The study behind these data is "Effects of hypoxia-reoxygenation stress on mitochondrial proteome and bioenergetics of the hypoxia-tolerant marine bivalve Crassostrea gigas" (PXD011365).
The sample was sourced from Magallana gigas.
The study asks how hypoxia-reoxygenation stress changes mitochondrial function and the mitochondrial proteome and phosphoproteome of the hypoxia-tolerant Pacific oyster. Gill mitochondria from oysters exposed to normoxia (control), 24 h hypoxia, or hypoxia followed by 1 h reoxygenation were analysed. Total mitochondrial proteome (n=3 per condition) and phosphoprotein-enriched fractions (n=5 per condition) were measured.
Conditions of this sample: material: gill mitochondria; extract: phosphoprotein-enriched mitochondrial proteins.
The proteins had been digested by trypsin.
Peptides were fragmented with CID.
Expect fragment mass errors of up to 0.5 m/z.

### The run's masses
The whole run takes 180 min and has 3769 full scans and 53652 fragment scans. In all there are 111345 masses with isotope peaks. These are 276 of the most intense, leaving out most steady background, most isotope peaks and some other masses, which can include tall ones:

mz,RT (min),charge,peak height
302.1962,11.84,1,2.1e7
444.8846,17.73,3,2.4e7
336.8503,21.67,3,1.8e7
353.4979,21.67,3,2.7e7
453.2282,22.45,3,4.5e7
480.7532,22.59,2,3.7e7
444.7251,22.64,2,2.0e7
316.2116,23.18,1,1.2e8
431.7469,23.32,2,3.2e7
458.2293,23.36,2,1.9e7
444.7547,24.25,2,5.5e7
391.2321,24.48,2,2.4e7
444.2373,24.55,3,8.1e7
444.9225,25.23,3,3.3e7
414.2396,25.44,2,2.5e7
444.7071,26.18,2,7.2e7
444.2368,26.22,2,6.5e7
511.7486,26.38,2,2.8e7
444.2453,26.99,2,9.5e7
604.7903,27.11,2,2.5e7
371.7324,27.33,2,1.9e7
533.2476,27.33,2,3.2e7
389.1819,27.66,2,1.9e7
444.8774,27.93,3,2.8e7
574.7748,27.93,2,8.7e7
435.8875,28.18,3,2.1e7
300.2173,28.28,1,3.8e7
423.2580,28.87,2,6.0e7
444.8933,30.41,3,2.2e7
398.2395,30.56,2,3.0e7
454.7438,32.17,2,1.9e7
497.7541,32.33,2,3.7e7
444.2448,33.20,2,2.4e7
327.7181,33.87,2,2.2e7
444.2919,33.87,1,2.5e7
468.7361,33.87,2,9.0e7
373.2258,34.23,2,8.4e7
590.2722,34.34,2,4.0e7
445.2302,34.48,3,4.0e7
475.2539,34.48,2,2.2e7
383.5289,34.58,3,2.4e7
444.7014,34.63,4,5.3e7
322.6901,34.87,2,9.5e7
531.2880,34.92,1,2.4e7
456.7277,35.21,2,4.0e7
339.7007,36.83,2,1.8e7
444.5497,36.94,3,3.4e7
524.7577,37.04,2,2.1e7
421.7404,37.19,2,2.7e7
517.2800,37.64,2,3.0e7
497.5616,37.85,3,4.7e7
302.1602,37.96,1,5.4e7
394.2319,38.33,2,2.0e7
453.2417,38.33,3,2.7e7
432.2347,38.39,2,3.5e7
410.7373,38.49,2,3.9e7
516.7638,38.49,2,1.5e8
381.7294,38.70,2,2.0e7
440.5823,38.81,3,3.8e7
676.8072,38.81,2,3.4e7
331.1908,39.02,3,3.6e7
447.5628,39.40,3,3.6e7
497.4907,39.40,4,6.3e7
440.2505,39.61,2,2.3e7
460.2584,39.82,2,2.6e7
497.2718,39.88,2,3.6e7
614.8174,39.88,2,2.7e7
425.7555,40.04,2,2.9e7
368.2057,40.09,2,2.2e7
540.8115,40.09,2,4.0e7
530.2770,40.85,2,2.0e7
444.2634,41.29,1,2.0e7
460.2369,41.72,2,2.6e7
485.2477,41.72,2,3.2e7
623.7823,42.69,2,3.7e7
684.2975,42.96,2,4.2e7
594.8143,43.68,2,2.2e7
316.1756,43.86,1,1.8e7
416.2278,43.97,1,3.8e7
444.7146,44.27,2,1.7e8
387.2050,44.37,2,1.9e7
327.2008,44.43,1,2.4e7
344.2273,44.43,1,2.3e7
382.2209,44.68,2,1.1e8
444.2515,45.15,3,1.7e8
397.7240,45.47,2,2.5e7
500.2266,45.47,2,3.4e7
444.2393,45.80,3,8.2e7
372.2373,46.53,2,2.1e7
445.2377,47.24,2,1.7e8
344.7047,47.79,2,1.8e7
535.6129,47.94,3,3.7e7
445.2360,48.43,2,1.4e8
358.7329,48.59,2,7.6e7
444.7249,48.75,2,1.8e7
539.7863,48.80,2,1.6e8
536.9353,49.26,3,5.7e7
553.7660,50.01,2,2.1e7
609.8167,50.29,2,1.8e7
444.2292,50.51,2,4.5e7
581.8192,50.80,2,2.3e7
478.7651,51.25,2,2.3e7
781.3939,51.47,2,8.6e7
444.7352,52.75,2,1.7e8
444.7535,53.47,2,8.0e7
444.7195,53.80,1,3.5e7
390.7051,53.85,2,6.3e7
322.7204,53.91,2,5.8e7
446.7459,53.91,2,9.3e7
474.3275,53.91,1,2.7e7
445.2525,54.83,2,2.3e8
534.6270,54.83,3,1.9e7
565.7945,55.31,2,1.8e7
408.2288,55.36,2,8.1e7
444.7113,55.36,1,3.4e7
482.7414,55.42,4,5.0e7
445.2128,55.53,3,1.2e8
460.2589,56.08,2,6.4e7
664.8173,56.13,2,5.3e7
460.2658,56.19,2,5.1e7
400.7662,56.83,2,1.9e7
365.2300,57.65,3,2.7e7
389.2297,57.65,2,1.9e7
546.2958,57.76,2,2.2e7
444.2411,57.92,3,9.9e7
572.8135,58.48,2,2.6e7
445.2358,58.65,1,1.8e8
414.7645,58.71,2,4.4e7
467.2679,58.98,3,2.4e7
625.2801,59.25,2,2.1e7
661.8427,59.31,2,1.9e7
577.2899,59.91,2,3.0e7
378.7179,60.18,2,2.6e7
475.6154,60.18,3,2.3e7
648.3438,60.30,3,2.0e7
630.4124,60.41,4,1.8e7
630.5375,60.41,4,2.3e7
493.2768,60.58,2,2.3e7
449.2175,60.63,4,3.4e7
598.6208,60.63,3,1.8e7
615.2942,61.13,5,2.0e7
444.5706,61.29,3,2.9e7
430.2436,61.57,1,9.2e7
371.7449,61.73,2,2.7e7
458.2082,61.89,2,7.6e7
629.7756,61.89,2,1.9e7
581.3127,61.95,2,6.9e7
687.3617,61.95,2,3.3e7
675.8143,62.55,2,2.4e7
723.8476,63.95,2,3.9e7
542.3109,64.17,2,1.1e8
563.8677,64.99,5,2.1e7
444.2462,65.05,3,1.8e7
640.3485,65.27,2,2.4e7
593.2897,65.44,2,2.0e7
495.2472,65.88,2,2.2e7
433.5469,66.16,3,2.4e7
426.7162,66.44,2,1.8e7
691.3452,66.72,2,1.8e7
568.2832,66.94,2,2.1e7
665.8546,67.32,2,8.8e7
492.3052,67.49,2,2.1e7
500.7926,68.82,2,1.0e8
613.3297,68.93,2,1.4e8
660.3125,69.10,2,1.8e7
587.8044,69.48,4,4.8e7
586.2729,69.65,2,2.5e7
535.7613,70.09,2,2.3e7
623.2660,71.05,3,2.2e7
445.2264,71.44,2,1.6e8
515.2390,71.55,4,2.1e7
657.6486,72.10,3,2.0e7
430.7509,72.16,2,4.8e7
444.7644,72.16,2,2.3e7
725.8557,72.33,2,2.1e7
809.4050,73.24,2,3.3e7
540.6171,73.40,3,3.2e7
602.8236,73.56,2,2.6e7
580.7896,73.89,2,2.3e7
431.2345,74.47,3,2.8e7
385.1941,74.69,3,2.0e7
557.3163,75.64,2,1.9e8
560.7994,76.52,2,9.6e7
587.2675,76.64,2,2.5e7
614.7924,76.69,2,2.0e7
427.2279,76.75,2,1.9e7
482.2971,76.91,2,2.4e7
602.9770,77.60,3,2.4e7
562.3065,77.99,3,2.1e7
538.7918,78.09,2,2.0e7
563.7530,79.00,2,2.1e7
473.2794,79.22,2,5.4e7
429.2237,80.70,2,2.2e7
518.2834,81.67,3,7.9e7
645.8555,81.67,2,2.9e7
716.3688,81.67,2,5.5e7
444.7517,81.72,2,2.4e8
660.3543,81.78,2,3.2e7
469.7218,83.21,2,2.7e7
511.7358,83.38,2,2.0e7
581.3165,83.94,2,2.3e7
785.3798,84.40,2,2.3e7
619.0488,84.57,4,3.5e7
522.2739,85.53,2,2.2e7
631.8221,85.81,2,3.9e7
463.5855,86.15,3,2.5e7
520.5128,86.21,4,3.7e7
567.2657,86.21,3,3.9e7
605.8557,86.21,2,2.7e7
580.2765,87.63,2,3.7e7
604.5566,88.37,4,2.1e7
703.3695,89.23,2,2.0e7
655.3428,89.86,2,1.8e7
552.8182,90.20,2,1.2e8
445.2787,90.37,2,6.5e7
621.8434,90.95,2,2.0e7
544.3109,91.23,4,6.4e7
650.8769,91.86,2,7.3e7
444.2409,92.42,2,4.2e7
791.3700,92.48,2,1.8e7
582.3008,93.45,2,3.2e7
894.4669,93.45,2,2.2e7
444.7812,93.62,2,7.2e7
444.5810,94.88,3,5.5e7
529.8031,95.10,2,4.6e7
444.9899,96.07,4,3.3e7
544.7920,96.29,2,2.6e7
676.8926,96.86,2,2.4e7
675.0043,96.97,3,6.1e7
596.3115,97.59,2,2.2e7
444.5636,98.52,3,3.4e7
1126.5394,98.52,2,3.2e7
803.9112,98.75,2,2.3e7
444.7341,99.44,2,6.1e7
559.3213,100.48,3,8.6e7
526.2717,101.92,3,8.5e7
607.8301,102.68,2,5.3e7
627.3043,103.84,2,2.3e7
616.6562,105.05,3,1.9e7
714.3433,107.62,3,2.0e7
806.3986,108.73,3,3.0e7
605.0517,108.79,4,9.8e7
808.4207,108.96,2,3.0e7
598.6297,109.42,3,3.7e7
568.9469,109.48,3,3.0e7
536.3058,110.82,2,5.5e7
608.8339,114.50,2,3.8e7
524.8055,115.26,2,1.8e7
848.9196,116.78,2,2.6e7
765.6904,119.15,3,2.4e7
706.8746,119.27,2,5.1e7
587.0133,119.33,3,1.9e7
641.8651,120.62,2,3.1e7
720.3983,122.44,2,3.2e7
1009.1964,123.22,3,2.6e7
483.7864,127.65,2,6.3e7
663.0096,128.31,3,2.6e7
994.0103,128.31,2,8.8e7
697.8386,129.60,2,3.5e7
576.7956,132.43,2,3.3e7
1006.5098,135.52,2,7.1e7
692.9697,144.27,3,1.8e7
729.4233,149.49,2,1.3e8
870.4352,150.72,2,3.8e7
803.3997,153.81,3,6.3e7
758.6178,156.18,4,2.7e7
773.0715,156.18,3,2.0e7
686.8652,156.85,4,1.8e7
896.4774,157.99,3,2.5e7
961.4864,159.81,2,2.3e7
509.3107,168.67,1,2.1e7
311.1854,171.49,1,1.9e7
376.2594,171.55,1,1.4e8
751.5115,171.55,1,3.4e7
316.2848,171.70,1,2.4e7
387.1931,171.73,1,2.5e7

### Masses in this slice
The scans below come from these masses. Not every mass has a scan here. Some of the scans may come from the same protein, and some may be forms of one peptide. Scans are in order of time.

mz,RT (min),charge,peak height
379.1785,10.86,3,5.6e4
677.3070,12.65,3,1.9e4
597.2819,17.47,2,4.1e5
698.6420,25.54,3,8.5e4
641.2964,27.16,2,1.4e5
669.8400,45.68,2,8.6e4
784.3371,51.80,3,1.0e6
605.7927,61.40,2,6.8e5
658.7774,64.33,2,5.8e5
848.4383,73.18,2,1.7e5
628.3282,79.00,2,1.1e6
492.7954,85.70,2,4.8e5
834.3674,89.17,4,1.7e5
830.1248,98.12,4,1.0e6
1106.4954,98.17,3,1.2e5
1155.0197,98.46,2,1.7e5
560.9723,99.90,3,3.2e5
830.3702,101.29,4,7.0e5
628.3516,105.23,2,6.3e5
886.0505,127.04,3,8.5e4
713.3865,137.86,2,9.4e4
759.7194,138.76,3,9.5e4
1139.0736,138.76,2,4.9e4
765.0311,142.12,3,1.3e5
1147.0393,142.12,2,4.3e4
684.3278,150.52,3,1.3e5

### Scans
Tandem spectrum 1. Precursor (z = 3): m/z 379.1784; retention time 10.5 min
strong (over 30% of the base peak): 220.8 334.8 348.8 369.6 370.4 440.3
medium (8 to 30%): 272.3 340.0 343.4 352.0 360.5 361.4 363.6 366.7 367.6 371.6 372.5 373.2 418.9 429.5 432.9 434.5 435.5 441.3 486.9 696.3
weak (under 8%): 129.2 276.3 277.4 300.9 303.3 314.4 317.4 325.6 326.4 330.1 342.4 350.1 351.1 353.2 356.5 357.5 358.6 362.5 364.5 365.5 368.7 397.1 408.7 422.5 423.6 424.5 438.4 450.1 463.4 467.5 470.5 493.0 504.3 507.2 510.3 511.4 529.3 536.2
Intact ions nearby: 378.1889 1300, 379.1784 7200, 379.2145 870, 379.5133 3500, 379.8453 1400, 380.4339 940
First choice: YKDEC[Carbamidomethyl]PAPR, firm, 99%
Identified fragments:
ion	m/z
y4++	220.8
y2	272.3
y5++	300.9
b5-H2O++	340.0
y3	343.4
b5++	348.8
precursor-H2O+++	373.2
b7++	432.9
y4	440.3
y4 M+1	441.3
y8++	486.9
b4	536.2
b5	696.3

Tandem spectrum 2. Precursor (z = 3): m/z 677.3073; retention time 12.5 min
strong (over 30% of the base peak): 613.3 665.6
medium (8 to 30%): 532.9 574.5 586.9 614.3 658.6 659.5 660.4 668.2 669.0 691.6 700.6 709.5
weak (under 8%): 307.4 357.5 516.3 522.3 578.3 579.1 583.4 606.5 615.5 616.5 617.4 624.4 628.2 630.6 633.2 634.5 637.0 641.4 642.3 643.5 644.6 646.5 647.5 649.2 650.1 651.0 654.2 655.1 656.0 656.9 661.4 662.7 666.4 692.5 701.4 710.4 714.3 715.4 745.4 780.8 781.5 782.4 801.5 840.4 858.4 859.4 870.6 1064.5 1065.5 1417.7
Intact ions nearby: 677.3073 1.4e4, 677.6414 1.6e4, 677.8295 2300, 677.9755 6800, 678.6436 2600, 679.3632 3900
First choice: KASQNESPSNEGSTPPEDR, firm, 99%
Identified fragments:
ion	m/z
y5++	307.4
y4	516.3
b11++	586.9
b12-H2O++	606.5
y5	613.3
y5 M+1	614.3
b6-NH3	641.4
b6-NH3 M+1	642.3
y12++	643.5
b13++	658.6
b14-H2O++	700.6
b14++	709.5
y6	714.3
y6 M+1	715.4
b7	745.4
y7	801.5
y8	858.4
y8 M+1	859.4
b14	1417.7

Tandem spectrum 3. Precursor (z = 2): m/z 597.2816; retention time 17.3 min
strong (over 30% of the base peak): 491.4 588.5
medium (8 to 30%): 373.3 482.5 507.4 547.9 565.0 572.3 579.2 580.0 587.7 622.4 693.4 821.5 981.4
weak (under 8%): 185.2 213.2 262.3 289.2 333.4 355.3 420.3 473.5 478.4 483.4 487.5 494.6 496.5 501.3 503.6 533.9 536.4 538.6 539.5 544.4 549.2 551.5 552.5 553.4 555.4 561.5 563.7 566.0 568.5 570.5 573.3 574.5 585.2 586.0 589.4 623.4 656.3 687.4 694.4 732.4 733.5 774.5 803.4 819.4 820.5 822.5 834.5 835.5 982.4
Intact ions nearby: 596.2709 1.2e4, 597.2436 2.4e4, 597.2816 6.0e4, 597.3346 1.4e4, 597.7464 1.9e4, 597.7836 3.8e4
First choice: VLC[Carbamidomethyl]QADSSASR, firm, 99%
Identified fragments:
ion	m/z
a2	185.2
b2	213.2
y2	262.3
y3	333.4
b3-H2O	355.3
b3	373.3
y4	420.3
y9-H2O++	482.5
y9++	491.4
b4	501.3
y5	507.4
a5	544.4
y10++	547.9
b5-NH3	555.4
b5	572.3
b5 M+1	573.3
precursor-H2O++	588.5
y6	622.4
y6 M+1	623.4
b6	687.4
y7	693.4
y7 M+1	694.4
b7	774.5
y8-H2O	803.4
y8	821.5
y8 M+1	822.5
y9	981.4
y9 M+1	982.4

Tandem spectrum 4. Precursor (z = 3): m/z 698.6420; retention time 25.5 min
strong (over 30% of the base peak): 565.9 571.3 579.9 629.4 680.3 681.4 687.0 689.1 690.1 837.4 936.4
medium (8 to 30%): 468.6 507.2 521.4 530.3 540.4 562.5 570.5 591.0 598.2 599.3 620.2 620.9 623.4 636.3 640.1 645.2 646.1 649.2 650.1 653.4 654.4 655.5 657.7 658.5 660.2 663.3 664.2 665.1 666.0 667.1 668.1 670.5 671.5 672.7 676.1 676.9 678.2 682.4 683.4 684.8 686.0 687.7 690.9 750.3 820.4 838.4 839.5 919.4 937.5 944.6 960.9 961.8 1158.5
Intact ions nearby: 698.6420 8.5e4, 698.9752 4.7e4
First choice: ATDDNKGNENVVSNEM[Oxidation]ANR, firm, 99%
Identified fragments:
ion	m/z
y4	507.2
b10++	530.3
b11++	579.9
b12++	629.4
y5	636.3
y11++	640.1
b6	645.2
y6	750.3
y7	837.4
y7 M+1	838.4
y8-NH3	919.4
y8	936.4
y8 M+1	937.5
b11	1158.5

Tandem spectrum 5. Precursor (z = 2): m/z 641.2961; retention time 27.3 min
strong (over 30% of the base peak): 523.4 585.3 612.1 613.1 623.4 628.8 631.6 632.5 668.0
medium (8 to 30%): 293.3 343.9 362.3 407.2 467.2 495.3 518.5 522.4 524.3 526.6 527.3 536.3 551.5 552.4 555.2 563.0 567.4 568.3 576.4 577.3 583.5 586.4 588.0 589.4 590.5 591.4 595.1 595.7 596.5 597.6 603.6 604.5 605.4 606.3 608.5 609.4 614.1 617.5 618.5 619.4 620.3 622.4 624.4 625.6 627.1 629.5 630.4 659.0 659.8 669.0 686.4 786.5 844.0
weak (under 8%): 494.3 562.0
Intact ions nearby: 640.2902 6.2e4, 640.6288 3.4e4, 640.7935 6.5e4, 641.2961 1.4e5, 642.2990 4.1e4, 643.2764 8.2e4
First choice: not identified

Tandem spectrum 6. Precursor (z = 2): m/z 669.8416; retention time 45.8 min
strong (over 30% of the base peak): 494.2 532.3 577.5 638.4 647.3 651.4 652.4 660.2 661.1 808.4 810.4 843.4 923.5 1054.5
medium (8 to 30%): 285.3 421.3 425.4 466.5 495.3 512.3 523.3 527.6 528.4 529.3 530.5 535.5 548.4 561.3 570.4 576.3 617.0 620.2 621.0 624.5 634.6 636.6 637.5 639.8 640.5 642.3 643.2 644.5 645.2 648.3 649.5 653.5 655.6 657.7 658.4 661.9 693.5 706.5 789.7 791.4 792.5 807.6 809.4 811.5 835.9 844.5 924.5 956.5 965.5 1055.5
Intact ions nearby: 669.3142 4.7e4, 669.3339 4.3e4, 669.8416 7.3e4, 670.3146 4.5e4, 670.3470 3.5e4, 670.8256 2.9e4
First choice: ANVMLYDDAAKK, firm, 99%
Identified fragments:
ion	m/z
b3	285.3
b5-NH3	512.3
b5	529.3
y5	532.3
y10++	577.5
y11++	634.6
y6	647.3
y7	810.4
y7 M+1	811.5
y8	923.5
y8 M+1	924.5
a9	965.5
y9	1054.5
y9 M+1	1055.5

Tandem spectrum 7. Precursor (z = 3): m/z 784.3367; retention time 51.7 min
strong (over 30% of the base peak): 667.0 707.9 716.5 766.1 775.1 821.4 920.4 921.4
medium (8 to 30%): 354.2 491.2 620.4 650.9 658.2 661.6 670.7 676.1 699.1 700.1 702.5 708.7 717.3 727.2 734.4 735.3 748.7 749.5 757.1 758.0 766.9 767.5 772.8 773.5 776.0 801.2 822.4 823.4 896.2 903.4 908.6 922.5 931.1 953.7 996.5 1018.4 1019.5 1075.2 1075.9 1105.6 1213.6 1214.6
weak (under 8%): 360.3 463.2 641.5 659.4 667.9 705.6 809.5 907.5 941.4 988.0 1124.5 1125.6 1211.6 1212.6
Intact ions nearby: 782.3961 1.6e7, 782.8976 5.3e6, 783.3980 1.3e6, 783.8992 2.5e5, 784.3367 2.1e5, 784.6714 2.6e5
First choice: MANEDDNKGNENVVSNEMANR, firm, 99%
Identified fragments:
ion	m/z
y3	360.3
y4	491.2
y5	620.4
b12++	667.0
b6	676.1
b13++	716.5
y6	734.4
y6 M+1	735.3
b14++	766.1
b15++	809.5
y7	821.4
y7 M+1	822.4
y16++	896.2
y8-NH3	903.4
y8	920.4
y8 M+1	921.4
b17++	931.1
y17++	953.7
b18++	996.5
y18++	1018.4
y9	1019.5
y19++	1075.2

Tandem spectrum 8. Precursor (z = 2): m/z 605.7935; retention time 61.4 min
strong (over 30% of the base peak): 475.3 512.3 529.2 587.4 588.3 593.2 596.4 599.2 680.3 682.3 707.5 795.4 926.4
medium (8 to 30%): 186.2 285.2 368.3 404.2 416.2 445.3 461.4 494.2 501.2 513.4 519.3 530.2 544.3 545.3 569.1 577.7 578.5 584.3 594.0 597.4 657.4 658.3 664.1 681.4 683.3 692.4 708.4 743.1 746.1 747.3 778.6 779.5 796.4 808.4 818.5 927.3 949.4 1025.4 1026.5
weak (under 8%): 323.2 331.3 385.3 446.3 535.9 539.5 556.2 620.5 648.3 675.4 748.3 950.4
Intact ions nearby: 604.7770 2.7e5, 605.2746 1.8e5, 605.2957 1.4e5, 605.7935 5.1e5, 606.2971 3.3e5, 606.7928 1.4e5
Compared with scan 6, this peptide measures about 128.10 Da lighter. Shared peaks include that scan's b3 and b5. Shifted by that mass: that scan's y5 to 404.2 (y4 here), y6 to 519.3 (y5 here), y7 to 682.3 (y6 here), y8 to 795.4 (y7 here), y9 to 926.4 (y8 here).
First choice: ANVMLYDDAAK, firm, 99%
Identified fragments:
ion	m/z
b2	186.2
b3	285.2
y4	404.2
b4	416.2
y5-H2O or a5	501.2
b5-NH3	512.3
y5	519.3
b5	529.2
b5 M+1	530.2
precursor-H2O++	596.4
b6-NH3	675.4
y6	682.3
y6 M+1	683.3
b6	692.4
y7	795.4
y7 M+1	796.4
y8	926.4
y8 M+1	927.3
y9	1025.4
y9 M+1	1026.5

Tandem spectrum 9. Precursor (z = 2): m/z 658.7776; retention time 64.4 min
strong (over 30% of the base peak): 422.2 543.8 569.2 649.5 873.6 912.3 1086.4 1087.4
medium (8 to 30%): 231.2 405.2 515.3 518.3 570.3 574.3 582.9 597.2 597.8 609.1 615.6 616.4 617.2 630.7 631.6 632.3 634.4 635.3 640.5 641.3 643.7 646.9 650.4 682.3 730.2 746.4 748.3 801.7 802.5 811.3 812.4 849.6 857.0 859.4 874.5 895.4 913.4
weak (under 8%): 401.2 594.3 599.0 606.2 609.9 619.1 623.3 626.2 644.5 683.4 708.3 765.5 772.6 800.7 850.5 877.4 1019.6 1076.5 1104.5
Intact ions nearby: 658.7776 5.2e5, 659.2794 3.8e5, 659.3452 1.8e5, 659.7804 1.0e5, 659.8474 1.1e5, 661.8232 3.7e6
First choice: TEC[Propionamide]TELFC[Carbamidomethyl]DK, good, 90%
Identified fragments:
ion	m/z
b2	231.2
b3	405.2
y3	422.2
y8++	543.8
y4	569.2
y4 M+1	570.3
b5-H2O	617.2
precursor-H2O++	649.5
y5	682.3
y5 M+1	683.4
b6-H2O	730.2
b6	748.3
y6	811.3
y6 M+1	812.4
b7-H2O	877.4
b7	895.4
y7	912.3
y7 M+1	913.4
y8	1086.4
y8 M+1	1087.4

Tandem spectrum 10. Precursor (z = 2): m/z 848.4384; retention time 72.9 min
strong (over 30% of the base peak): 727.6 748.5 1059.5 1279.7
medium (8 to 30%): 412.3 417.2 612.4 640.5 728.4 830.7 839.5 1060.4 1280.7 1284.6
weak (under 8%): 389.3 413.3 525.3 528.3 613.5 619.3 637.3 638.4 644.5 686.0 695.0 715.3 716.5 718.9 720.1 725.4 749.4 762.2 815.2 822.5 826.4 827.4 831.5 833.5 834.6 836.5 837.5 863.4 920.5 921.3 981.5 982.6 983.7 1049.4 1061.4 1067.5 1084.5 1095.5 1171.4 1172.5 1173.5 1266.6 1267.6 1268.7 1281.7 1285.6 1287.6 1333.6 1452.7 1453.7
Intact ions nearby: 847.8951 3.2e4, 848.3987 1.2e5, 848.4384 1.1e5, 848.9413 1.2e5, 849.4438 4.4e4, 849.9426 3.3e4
First choice: LEC[Propionamide]PSNQQLSLPAPK, good, 90%
Identified fragments:
ion	m/z
a3	389.3
y4	412.3
y4 M+1	413.3
b3	417.2
y5	525.3
y6	612.4
y6 M+1	613.5
y12++	640.5
b6	715.3
y7	725.4
y13++	727.6
b7-NH3	826.4
y8-NH3	836.5
precursor-H2O++	839.5
y9	981.5
y9 M+1	982.6
b9-NH3	1067.5
b9	1084.5
y10	1095.5
b10	1171.4
b11-H2O	1266.6
b11-NH3	1267.6
b11-NH3 M+1	1268.7
y12	1279.7
y12 M+1	1280.7
b11	1284.6
b11 M+1	1285.6
b13	1452.7
y13	1453.7

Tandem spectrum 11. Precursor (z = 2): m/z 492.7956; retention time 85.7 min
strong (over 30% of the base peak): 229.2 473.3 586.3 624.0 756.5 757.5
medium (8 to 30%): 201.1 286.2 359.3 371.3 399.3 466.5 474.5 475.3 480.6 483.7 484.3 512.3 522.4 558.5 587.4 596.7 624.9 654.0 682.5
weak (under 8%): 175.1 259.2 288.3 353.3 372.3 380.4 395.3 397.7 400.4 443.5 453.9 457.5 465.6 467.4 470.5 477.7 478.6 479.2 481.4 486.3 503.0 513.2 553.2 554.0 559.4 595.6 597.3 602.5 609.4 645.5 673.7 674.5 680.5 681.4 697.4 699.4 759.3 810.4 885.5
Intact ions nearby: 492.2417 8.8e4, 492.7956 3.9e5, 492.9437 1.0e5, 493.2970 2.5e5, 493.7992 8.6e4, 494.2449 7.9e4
First choice: VEGLLNALR, firm, 99%
Identified fragments:
ion	m/z
y1	175.1
a2	201.1
b2	229.2
b3	286.2
y2	288.3
y3	359.3
b4	399.3
b4 M+1	400.4
y4	473.3
y4 M+1	474.5
precursor-H2O++	483.7
b5	512.3
b5 M+1	513.2
y5	586.3
y5 M+1	587.4
b6-NH3	609.4
b7-NH3	680.5
y6-NH3	682.5
b7	697.4
y6	699.4
y7	756.5
y7 M+1	757.5
b8	810.4
y8	885.5

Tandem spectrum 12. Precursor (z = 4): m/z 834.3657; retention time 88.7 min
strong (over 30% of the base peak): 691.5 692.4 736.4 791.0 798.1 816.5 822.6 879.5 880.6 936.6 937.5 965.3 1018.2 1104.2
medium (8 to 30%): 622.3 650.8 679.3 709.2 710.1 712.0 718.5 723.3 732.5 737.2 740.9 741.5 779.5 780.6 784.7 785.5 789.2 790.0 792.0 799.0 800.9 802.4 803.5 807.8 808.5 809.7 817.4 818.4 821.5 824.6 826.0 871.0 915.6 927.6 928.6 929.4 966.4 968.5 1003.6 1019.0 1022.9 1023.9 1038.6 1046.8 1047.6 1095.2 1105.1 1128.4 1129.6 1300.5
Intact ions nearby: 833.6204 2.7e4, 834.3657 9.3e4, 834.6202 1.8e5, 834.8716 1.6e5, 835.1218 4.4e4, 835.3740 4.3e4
First choice: YSQKDDLDYN[Deamidated]GYNYNVPLQM[Oxidation]YDNNSKR, fair, 80%
Identified fragments:
ion	m/z
b5 or b10++	622.3
b11++	650.8
y11++	691.5
b12++	732.5
y18+++	736.4
b6	737.2
y19+++	791.0
y13++	798.1
y14++	879.5
y15++	936.6
b8	965.3
b8 M+1	966.4
y16++	1018.2
y17++	1046.8
y18++	1104.2
b9	1128.4
b9 M+1	1129.6
b11	1300.5

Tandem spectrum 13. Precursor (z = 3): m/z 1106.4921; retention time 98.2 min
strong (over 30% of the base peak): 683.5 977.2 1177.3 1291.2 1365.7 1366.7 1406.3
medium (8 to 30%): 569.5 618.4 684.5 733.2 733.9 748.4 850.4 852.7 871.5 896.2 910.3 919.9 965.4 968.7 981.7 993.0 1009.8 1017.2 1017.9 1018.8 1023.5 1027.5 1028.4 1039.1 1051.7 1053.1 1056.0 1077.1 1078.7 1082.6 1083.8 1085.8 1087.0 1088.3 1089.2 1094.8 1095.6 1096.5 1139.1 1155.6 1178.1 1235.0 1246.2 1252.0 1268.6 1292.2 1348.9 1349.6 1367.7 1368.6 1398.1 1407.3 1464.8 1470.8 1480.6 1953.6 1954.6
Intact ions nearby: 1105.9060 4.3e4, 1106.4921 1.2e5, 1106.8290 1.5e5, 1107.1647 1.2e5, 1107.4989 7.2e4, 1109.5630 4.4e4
First choice: YSQKDDLDYNGYNYNVPLQMYDNNSKR, good, 90%
Identified fragments:
ion	m/z
y5	618.4
y11++	683.5
y6 or y12++	733.2
b7	850.4
y14++	871.5
b8	965.4
b16++	977.2
y8	1027.5
y18++	1095.6
y9	1155.6
y19++	1177.3
y20++	1235.0
y10	1268.6
y21++	1291.2
y22++	1348.9
y11	1365.7
y11 M+1	1366.7
y23++	1406.3
y12 or b24++	1464.8

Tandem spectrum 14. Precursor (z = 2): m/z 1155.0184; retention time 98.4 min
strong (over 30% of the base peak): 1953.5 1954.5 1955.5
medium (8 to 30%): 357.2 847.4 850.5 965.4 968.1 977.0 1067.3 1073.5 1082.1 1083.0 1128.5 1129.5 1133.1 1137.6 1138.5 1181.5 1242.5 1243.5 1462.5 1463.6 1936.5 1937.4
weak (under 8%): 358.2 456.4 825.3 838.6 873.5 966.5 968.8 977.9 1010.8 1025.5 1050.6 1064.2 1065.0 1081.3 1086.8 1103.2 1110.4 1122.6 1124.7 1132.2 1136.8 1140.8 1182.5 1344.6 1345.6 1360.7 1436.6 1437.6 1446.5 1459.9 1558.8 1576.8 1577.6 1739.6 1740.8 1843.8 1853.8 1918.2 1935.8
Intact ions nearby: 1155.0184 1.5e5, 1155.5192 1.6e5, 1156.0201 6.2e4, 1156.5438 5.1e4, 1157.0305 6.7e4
Compared with scan 13, the neutral mass is about 1008.43 Da lighter. Shared peaks include that scan's b7, b8 and b16++. Moved by the same mass: that scan's y11 to 357.2 (y3 here).
First choice: YSQKDDLDYNGYNYNVPLQ, firm, 99%
Identified fragments:
ion	m/z
y3	357.2
y3 M+1	358.2
y4	456.4
y7	847.4
b7	850.5
b8	965.4
b8 M+1	966.5
b16-H2O++	968.1
b16++	977.0
b17++	1025.5
y9-NH3	1050.6
y9	1067.3
y18++	1073.5
b18++	1082.1
b9-H2O	1110.4
b9	1128.5
b9 M+1	1129.5
y10	1181.5
y10 M+1	1182.5
b10	1242.5
b10 M+1	1243.5
y11	1344.6
y11 M+1	1345.6
b12	1462.5
b12 M+1	1463.6
b13	1576.8
b13 M+1	1577.6
b14	1739.6
b15	1853.8
b16-NH3	1935.8

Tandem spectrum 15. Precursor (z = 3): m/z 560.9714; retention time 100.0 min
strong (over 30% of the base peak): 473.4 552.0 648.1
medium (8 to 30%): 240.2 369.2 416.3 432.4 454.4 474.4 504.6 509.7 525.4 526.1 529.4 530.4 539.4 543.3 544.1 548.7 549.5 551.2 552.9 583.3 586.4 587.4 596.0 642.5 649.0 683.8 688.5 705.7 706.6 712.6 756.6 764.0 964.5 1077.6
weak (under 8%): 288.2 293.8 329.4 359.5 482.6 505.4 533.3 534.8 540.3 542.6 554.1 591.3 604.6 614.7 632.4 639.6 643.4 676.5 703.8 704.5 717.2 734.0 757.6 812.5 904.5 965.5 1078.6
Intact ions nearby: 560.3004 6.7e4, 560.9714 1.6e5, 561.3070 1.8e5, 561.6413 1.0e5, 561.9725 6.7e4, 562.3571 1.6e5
Relative to scan 11, this peptide measures about 696.32 Da heavier. Shared peaks include that scan's y2, y3, y4, y5 and y7.
First choice: EQEPGRVEGLLNALR, firm, 99%
Identified fragments:
ion	m/z
b2-H2O	240.2
y2	288.2
y5++	293.8
y3	359.5
b3-H2O	369.2
b8-H2O++	454.4
y4	473.4
y4 M+1	474.4
b10-H2O++	539.4
b10++	548.7
y5	586.4
y5 M+1	587.4
b11-H2O++	596.0
y12++	648.1
b13-H2O++	688.5
y13++	712.6
y7	756.6
y7 M+1	757.6
b9-H2O	964.5
b9-H2O M+1	965.5
b10-H2O	1077.6
b10-H2O M+1	1078.6

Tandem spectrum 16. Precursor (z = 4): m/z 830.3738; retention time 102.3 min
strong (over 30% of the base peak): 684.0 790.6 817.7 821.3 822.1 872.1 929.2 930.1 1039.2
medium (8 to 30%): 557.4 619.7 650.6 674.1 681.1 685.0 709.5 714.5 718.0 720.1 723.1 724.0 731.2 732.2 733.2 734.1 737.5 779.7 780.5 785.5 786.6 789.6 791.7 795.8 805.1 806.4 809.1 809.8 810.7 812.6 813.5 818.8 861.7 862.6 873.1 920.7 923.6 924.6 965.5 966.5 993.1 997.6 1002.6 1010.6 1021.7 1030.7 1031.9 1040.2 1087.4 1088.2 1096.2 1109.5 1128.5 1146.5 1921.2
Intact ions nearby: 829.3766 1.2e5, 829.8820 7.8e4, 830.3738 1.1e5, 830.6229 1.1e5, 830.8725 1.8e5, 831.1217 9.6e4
First choice: YSQKDDLDYNGYNYNVPLQMYDNN[Deamidated]SKR, speculative, 35% or YSQKDDLDYNGYNYNVPLQMYDN[Deamidated]NSKR, speculative, 35% or YSQKDDLDYNGYNYNVPLQ[Deamidated]MYDNNSKR, speculative, 15%
These differ only in where the modification sits.
Identified fragments (top candidate):
ion	m/z
b11++	650.6
y16+++	674.1
y11++	684.0
y18+++	731.2
b6	737.5
y19+++	785.5
y13++	790.6
y14++	872.1
y15++	929.2
b8	965.5
b8 M+1	966.5
y16++	1010.6
y17++	1039.2
y18++	1096.2
b9	1128.5

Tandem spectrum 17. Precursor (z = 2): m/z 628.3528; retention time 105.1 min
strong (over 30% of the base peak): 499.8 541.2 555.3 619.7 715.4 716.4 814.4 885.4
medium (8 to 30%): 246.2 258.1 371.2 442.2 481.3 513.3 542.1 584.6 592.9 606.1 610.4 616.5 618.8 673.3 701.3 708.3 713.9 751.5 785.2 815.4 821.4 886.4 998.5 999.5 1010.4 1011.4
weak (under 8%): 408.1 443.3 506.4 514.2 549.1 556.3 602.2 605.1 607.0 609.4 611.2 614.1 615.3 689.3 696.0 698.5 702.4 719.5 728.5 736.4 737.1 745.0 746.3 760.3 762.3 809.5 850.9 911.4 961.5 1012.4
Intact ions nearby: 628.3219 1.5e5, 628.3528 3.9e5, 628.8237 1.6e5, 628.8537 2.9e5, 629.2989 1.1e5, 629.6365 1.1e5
First choice: AWLAVC[Carbamidomethyl]PLVAR, firm, 99%
Identified fragments:
ion	m/z
y2	246.2
b2	258.1
b3	371.2
b4	442.2
y9++	499.8
a5	513.3
b5	541.2
b5 M+1	542.1
y5	555.3
y5 M+1	556.3
y10++	592.9
precursor-H2O++	619.7
a6	673.3
b6	701.3
b6 M+1	702.4
y6	715.4
y6 M+1	716.4
y7	814.4
y7 M+1	815.4
y8	885.4
y8 M+1	886.4
b8	911.4
y9	998.5
y9 M+1	999.5
b9	1010.4
b9 M+1	1011.4

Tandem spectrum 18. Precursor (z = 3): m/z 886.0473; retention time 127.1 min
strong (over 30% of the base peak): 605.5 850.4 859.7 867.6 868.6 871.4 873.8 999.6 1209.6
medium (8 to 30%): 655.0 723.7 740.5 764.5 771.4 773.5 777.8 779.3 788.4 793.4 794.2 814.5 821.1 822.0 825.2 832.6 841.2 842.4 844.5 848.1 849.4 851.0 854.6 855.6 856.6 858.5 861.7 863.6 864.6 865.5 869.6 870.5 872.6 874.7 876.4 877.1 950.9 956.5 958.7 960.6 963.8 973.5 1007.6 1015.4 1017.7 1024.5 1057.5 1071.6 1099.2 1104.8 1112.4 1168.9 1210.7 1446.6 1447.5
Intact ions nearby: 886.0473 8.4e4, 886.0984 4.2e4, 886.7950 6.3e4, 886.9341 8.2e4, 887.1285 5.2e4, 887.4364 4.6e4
First choice: DDLDYNGYNYNVPLQMYDNNSK with an M+1 precursor, fair, 75% or DDLDYN[Deamidated]GYNYNVPLQMYDNNSK, speculative, 20%
Deamidation and a 13C precursor both add about 1 Da.
Identified fragments (top candidate):
ion	m/z
y10++	605.5
y11++	655.0
y6	740.5
b7 or y13++	793.4
y14++	850.4
y7	871.4
y7 M+1	872.6
b8	956.5
b16++	958.7
y16++	960.6
y8	999.6
y17++	1017.7
y18++	1099.2
y9	1112.4
y10	1209.6
y10 M+1	1210.7
b12	1446.6
b12 M+1	1447.5

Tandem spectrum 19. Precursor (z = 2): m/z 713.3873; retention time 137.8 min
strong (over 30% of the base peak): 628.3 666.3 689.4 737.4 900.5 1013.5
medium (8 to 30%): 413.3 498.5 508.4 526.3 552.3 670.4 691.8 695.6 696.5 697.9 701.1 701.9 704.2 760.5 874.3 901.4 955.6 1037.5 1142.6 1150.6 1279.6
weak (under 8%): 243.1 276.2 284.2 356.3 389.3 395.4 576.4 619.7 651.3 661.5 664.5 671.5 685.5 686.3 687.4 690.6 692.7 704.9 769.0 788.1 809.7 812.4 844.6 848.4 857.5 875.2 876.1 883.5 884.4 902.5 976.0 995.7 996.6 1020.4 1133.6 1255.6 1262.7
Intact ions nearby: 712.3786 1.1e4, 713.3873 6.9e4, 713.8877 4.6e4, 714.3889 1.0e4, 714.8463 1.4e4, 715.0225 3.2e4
First choice: no peptide assigned

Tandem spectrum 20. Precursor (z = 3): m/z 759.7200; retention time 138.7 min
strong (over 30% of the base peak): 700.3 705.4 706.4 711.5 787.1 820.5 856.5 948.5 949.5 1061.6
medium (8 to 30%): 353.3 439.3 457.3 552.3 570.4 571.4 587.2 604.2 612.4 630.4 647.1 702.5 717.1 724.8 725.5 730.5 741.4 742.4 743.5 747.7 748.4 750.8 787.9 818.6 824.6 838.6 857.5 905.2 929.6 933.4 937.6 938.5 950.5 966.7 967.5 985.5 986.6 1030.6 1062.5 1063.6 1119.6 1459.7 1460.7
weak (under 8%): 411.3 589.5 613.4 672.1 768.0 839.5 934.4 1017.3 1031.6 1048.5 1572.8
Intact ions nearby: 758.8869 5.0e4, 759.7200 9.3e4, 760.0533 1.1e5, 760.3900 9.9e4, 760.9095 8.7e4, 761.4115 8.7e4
First choice: SAGVDSILIENMNDLPYVQAK, good, 90%
Identified fragments:
ion	m/z
y6++	353.3
b7-H2O	612.4
b7-H2O M+1	613.4
b7	630.4
y11++	647.1
y12-H2O++	702.5
y6	705.4
y6 M+1	706.4
y12++	711.5
b14++	730.5
y13++	768.0
b15++	787.1
y7	818.6
y14++	824.6
b9	856.5
b9 M+1	857.5
y8	933.4
y8 M+1	934.4
b18++	966.7
b10	985.5
b10 M+1	986.6
b19++	1030.6
b14	1459.7
b14 M+1	1460.7
b15	1572.8

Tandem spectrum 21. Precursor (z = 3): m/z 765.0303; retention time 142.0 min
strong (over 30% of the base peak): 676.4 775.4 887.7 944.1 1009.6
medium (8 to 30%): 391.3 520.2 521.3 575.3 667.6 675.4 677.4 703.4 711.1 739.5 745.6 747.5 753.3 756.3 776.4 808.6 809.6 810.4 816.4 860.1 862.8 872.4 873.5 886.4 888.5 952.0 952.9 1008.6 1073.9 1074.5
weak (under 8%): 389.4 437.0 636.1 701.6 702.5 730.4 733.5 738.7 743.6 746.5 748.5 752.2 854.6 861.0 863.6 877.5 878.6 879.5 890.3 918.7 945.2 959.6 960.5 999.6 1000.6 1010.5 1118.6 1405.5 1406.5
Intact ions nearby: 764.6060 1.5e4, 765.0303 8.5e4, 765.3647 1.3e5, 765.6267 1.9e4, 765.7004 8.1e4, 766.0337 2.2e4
First choice: NYIEPQAQC[Carbamidomethyl]ADDLVTWLEK, firm, 99%
Identified fragments:
ion	m/z
y3	389.4
b3	391.3
b4	520.2
b4 M+1	521.3
y4	575.3
y11++	675.4
y5	676.4
y5 M+1	677.4
b12++	703.4
y12-H2O++	730.4
y12++	739.5
y6	775.4
y6 M+1	776.4
b14++	809.6
b7	816.4
b15++	860.1
y15++	887.7
b16-H2O++ or b8	944.1
y16++	952.0
y17-H2O++	999.6
y17++	1008.6
b17++	1009.6
b18++	1073.9
y9	1118.6
b12	1405.5
b12 M+1	1406.5

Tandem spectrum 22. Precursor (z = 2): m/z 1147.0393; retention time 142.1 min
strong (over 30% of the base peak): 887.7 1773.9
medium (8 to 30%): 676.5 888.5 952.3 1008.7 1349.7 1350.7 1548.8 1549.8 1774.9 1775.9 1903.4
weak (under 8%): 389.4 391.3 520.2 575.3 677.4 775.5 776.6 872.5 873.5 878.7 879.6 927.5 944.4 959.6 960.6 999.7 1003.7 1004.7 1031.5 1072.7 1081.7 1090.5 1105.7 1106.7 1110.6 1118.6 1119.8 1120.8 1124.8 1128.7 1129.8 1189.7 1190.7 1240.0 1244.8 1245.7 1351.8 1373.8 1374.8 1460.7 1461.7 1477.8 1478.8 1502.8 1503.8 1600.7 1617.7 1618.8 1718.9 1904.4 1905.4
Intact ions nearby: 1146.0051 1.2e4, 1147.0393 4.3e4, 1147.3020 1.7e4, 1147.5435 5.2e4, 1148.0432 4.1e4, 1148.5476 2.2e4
Same neutral mass as scan 21, at another charge and at about the same time. The peaks in common include that scan's y3, y4, y5, y6, y9, y15++, y16++ and y17++.
First choice: NYIEPQAQC[Carbamidomethyl]ADDLVTWLEK, firm, 99%
Identified fragments:
ion	m/z
y3	389.4
b3	391.3
b4	520.2
y4	575.3
y5	676.5
y5 M+1	677.4
y6	775.5
y6 M+1	776.6
y15++	887.7
y7	888.5
b8-NH3	927.5
b8	944.4
y16++	952.3
y8	1003.7
y17++	1008.7
y9	1118.6
y9 M+1	1119.8
y10	1189.7
y10 M+1	1190.7
y11	1349.7
y11 M+1	1350.7
y12-NH3	1460.7
y12-NH3 M+1	1461.7
y12	1477.8
y12 M+1	1478.8
y13	1548.8
y13 M+1	1549.8
b14-NH3	1600.7
b14	1617.7
b14 M+1	1618.8
b15	1718.9
y15	1773.9
y15 M+1	1774.9

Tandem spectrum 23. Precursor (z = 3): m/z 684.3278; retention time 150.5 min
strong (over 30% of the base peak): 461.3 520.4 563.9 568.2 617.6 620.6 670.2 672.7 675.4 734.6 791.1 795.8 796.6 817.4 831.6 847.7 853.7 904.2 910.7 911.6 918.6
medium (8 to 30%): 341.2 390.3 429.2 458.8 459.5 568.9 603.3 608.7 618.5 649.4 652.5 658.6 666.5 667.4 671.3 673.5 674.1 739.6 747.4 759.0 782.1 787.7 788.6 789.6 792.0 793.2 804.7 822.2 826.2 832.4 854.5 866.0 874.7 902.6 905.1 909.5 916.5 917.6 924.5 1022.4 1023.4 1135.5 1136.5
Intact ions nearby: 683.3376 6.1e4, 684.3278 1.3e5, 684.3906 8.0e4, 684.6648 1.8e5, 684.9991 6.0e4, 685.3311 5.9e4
First choice: QFTEQLC[Carbamidomethyl]DIVENLAQDK, good, 90%
Identified fragments:
ion	m/z
y3	390.3
y8++	458.8
y4	461.3
b9++	568.2
b10++	617.6
b12++	739.6
b6	747.4
b13++	795.8
y7	817.4
b14++	831.6
y8	916.5
b8	1022.4
b8 M+1	1023.4
b9	1135.5
b9 M+1	1136.5

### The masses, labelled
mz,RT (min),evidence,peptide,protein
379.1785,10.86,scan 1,YKDEC[Carbamidomethyl]PAPR,"Signal peptide, CUB and EGF-like domain-containing protein 3 (K1R890)"
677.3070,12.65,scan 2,KASQNESPSNEGSTPPEDR,WH1 domain-containing protein (A0A8W8HSM0)
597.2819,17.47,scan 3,VLC[Carbamidomethyl]QADSSASR,CYRIA/CYRIB Rac1 binding domain-containing protein (A0A8W8L7E3)
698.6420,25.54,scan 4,ATDDNKGNENVVSNEM[Oxidation]ANR,CYRIA/CYRIB Rac1 binding domain-containing protein (A0A8W8L7E3)
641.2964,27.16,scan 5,no label,-
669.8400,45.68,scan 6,ANVMLYDDAAKK,WH1 domain-containing protein (A0A8W8HSM0)
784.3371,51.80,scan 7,MANEDDNKGNENVVSNEMANR,a variant or close relative of CYRIA/CYRIB Rac1 binding domain-containing protein (A0A8W8L7E3)
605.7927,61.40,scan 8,ANVMLYDDAAK,WH1 domain-containing protein (A0A8W8HSM0)
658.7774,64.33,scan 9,TEC[Propionamide]TELFC[Carbamidomethyl]DK,"Signal peptide, CUB and EGF-like domain-containing protein 3 (K1R890)"
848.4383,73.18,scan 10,LEC[Propionamide]PSNQQLSLPAPK,"Signal peptide, CUB and EGF-like domain-containing protein 3 (K1R890)"
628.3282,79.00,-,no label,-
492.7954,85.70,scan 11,VEGLLNALR,CYRIA/CYRIB Rac1 binding domain-containing protein (A0A8W8L7E3)
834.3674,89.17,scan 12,YSQKDDLDYN[Deamidated]GYNYNVPLQM[Oxidation]YDNNSKR (uncertain),"Signal peptide, CUB and EGF-like domain-containing protein 3 (K1R890), if the peptide is right"
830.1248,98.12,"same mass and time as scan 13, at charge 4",YSQKDDLDYNGYNYNVPLQMYDNNSKR,"Signal peptide, CUB and EGF-like domain-containing protein 3 (K1R890)"
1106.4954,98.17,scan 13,YSQKDDLDYNGYNYNVPLQMYDNNSKR,"Signal peptide, CUB and EGF-like domain-containing protein 3 (K1R890)"
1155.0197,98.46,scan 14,YSQKDDLDYNGYNYNVPLQ,"Signal peptide, CUB and EGF-like domain-containing protein 3 (K1R890)"
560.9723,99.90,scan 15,EQEPGRVEGLLNALR,CYRIA/CYRIB Rac1 binding domain-containing protein (A0A8W8L7E3)
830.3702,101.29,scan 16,YSQKDDLDYNGYNYNVPLQMYDNN[Deamidated]SKR (site uncertain),"Signal peptide, CUB and EGF-like domain-containing protein 3 (K1R890)"
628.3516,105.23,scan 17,AWLAVC[Carbamidomethyl]PLVAR,CYRIA/CYRIB Rac1 binding domain-containing protein (A0A8W8L7E3)
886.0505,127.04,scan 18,DDLDYNGYNYNVPLQMYDNNSK with an M+1 precursor (uncertain),"Signal peptide, CUB and EGF-like domain-containing protein 3 (K1R890)"
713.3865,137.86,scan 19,no label,-
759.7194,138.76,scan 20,SAGVDSILIENMNDLPYVQAK,BtpA family membrane complex biogenesis protein (A0A8W8JV69)
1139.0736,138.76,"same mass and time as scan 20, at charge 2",SAGVDSILIENMNDLPYVQAK,BtpA family membrane complex biogenesis protein (A0A8W8JV69)
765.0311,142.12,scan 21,NYIEPQAQC[Carbamidomethyl]ADDLVTWLEK,Organic cation transporter protein (K1R3T8)
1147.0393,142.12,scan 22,NYIEPQAQC[Carbamidomethyl]ADDLVTWLEK,Organic cation transporter protein (K1R3T8)
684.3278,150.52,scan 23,QFTEQLC[Carbamidomethyl]DIVENLAQDK,"Alpha-1,3/1,6-mannosyltransferase ALG2 (K1PCW5)"

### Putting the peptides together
- Scans 1, 9, 10, 13, 14, 16 and 18: 6 peptides of Signal peptide, CUB and EGF-like domain-containing protein 3 (CGI_10020353, K1R890, Magallana gigas). These scans cover residues 20-28, 46-60, 652-661 and 1273-1299 of its 1348 residues. Scan 12 may belong here too.
- Scans 2, 6 and 8: 3 peptides of WH1 domain-containing protein (A0A8W8HSM0, Magallana gigas). These scans cover residues 51-62 and 335-353 of its 442 residues.
- Scans 3, 4, 7, 11, 15 and 17: 6 peptides of CYRIA/CYRIB Rac1 binding domain-containing protein (A0A8W8L7E3, Magallana gigas) or of its close relatives.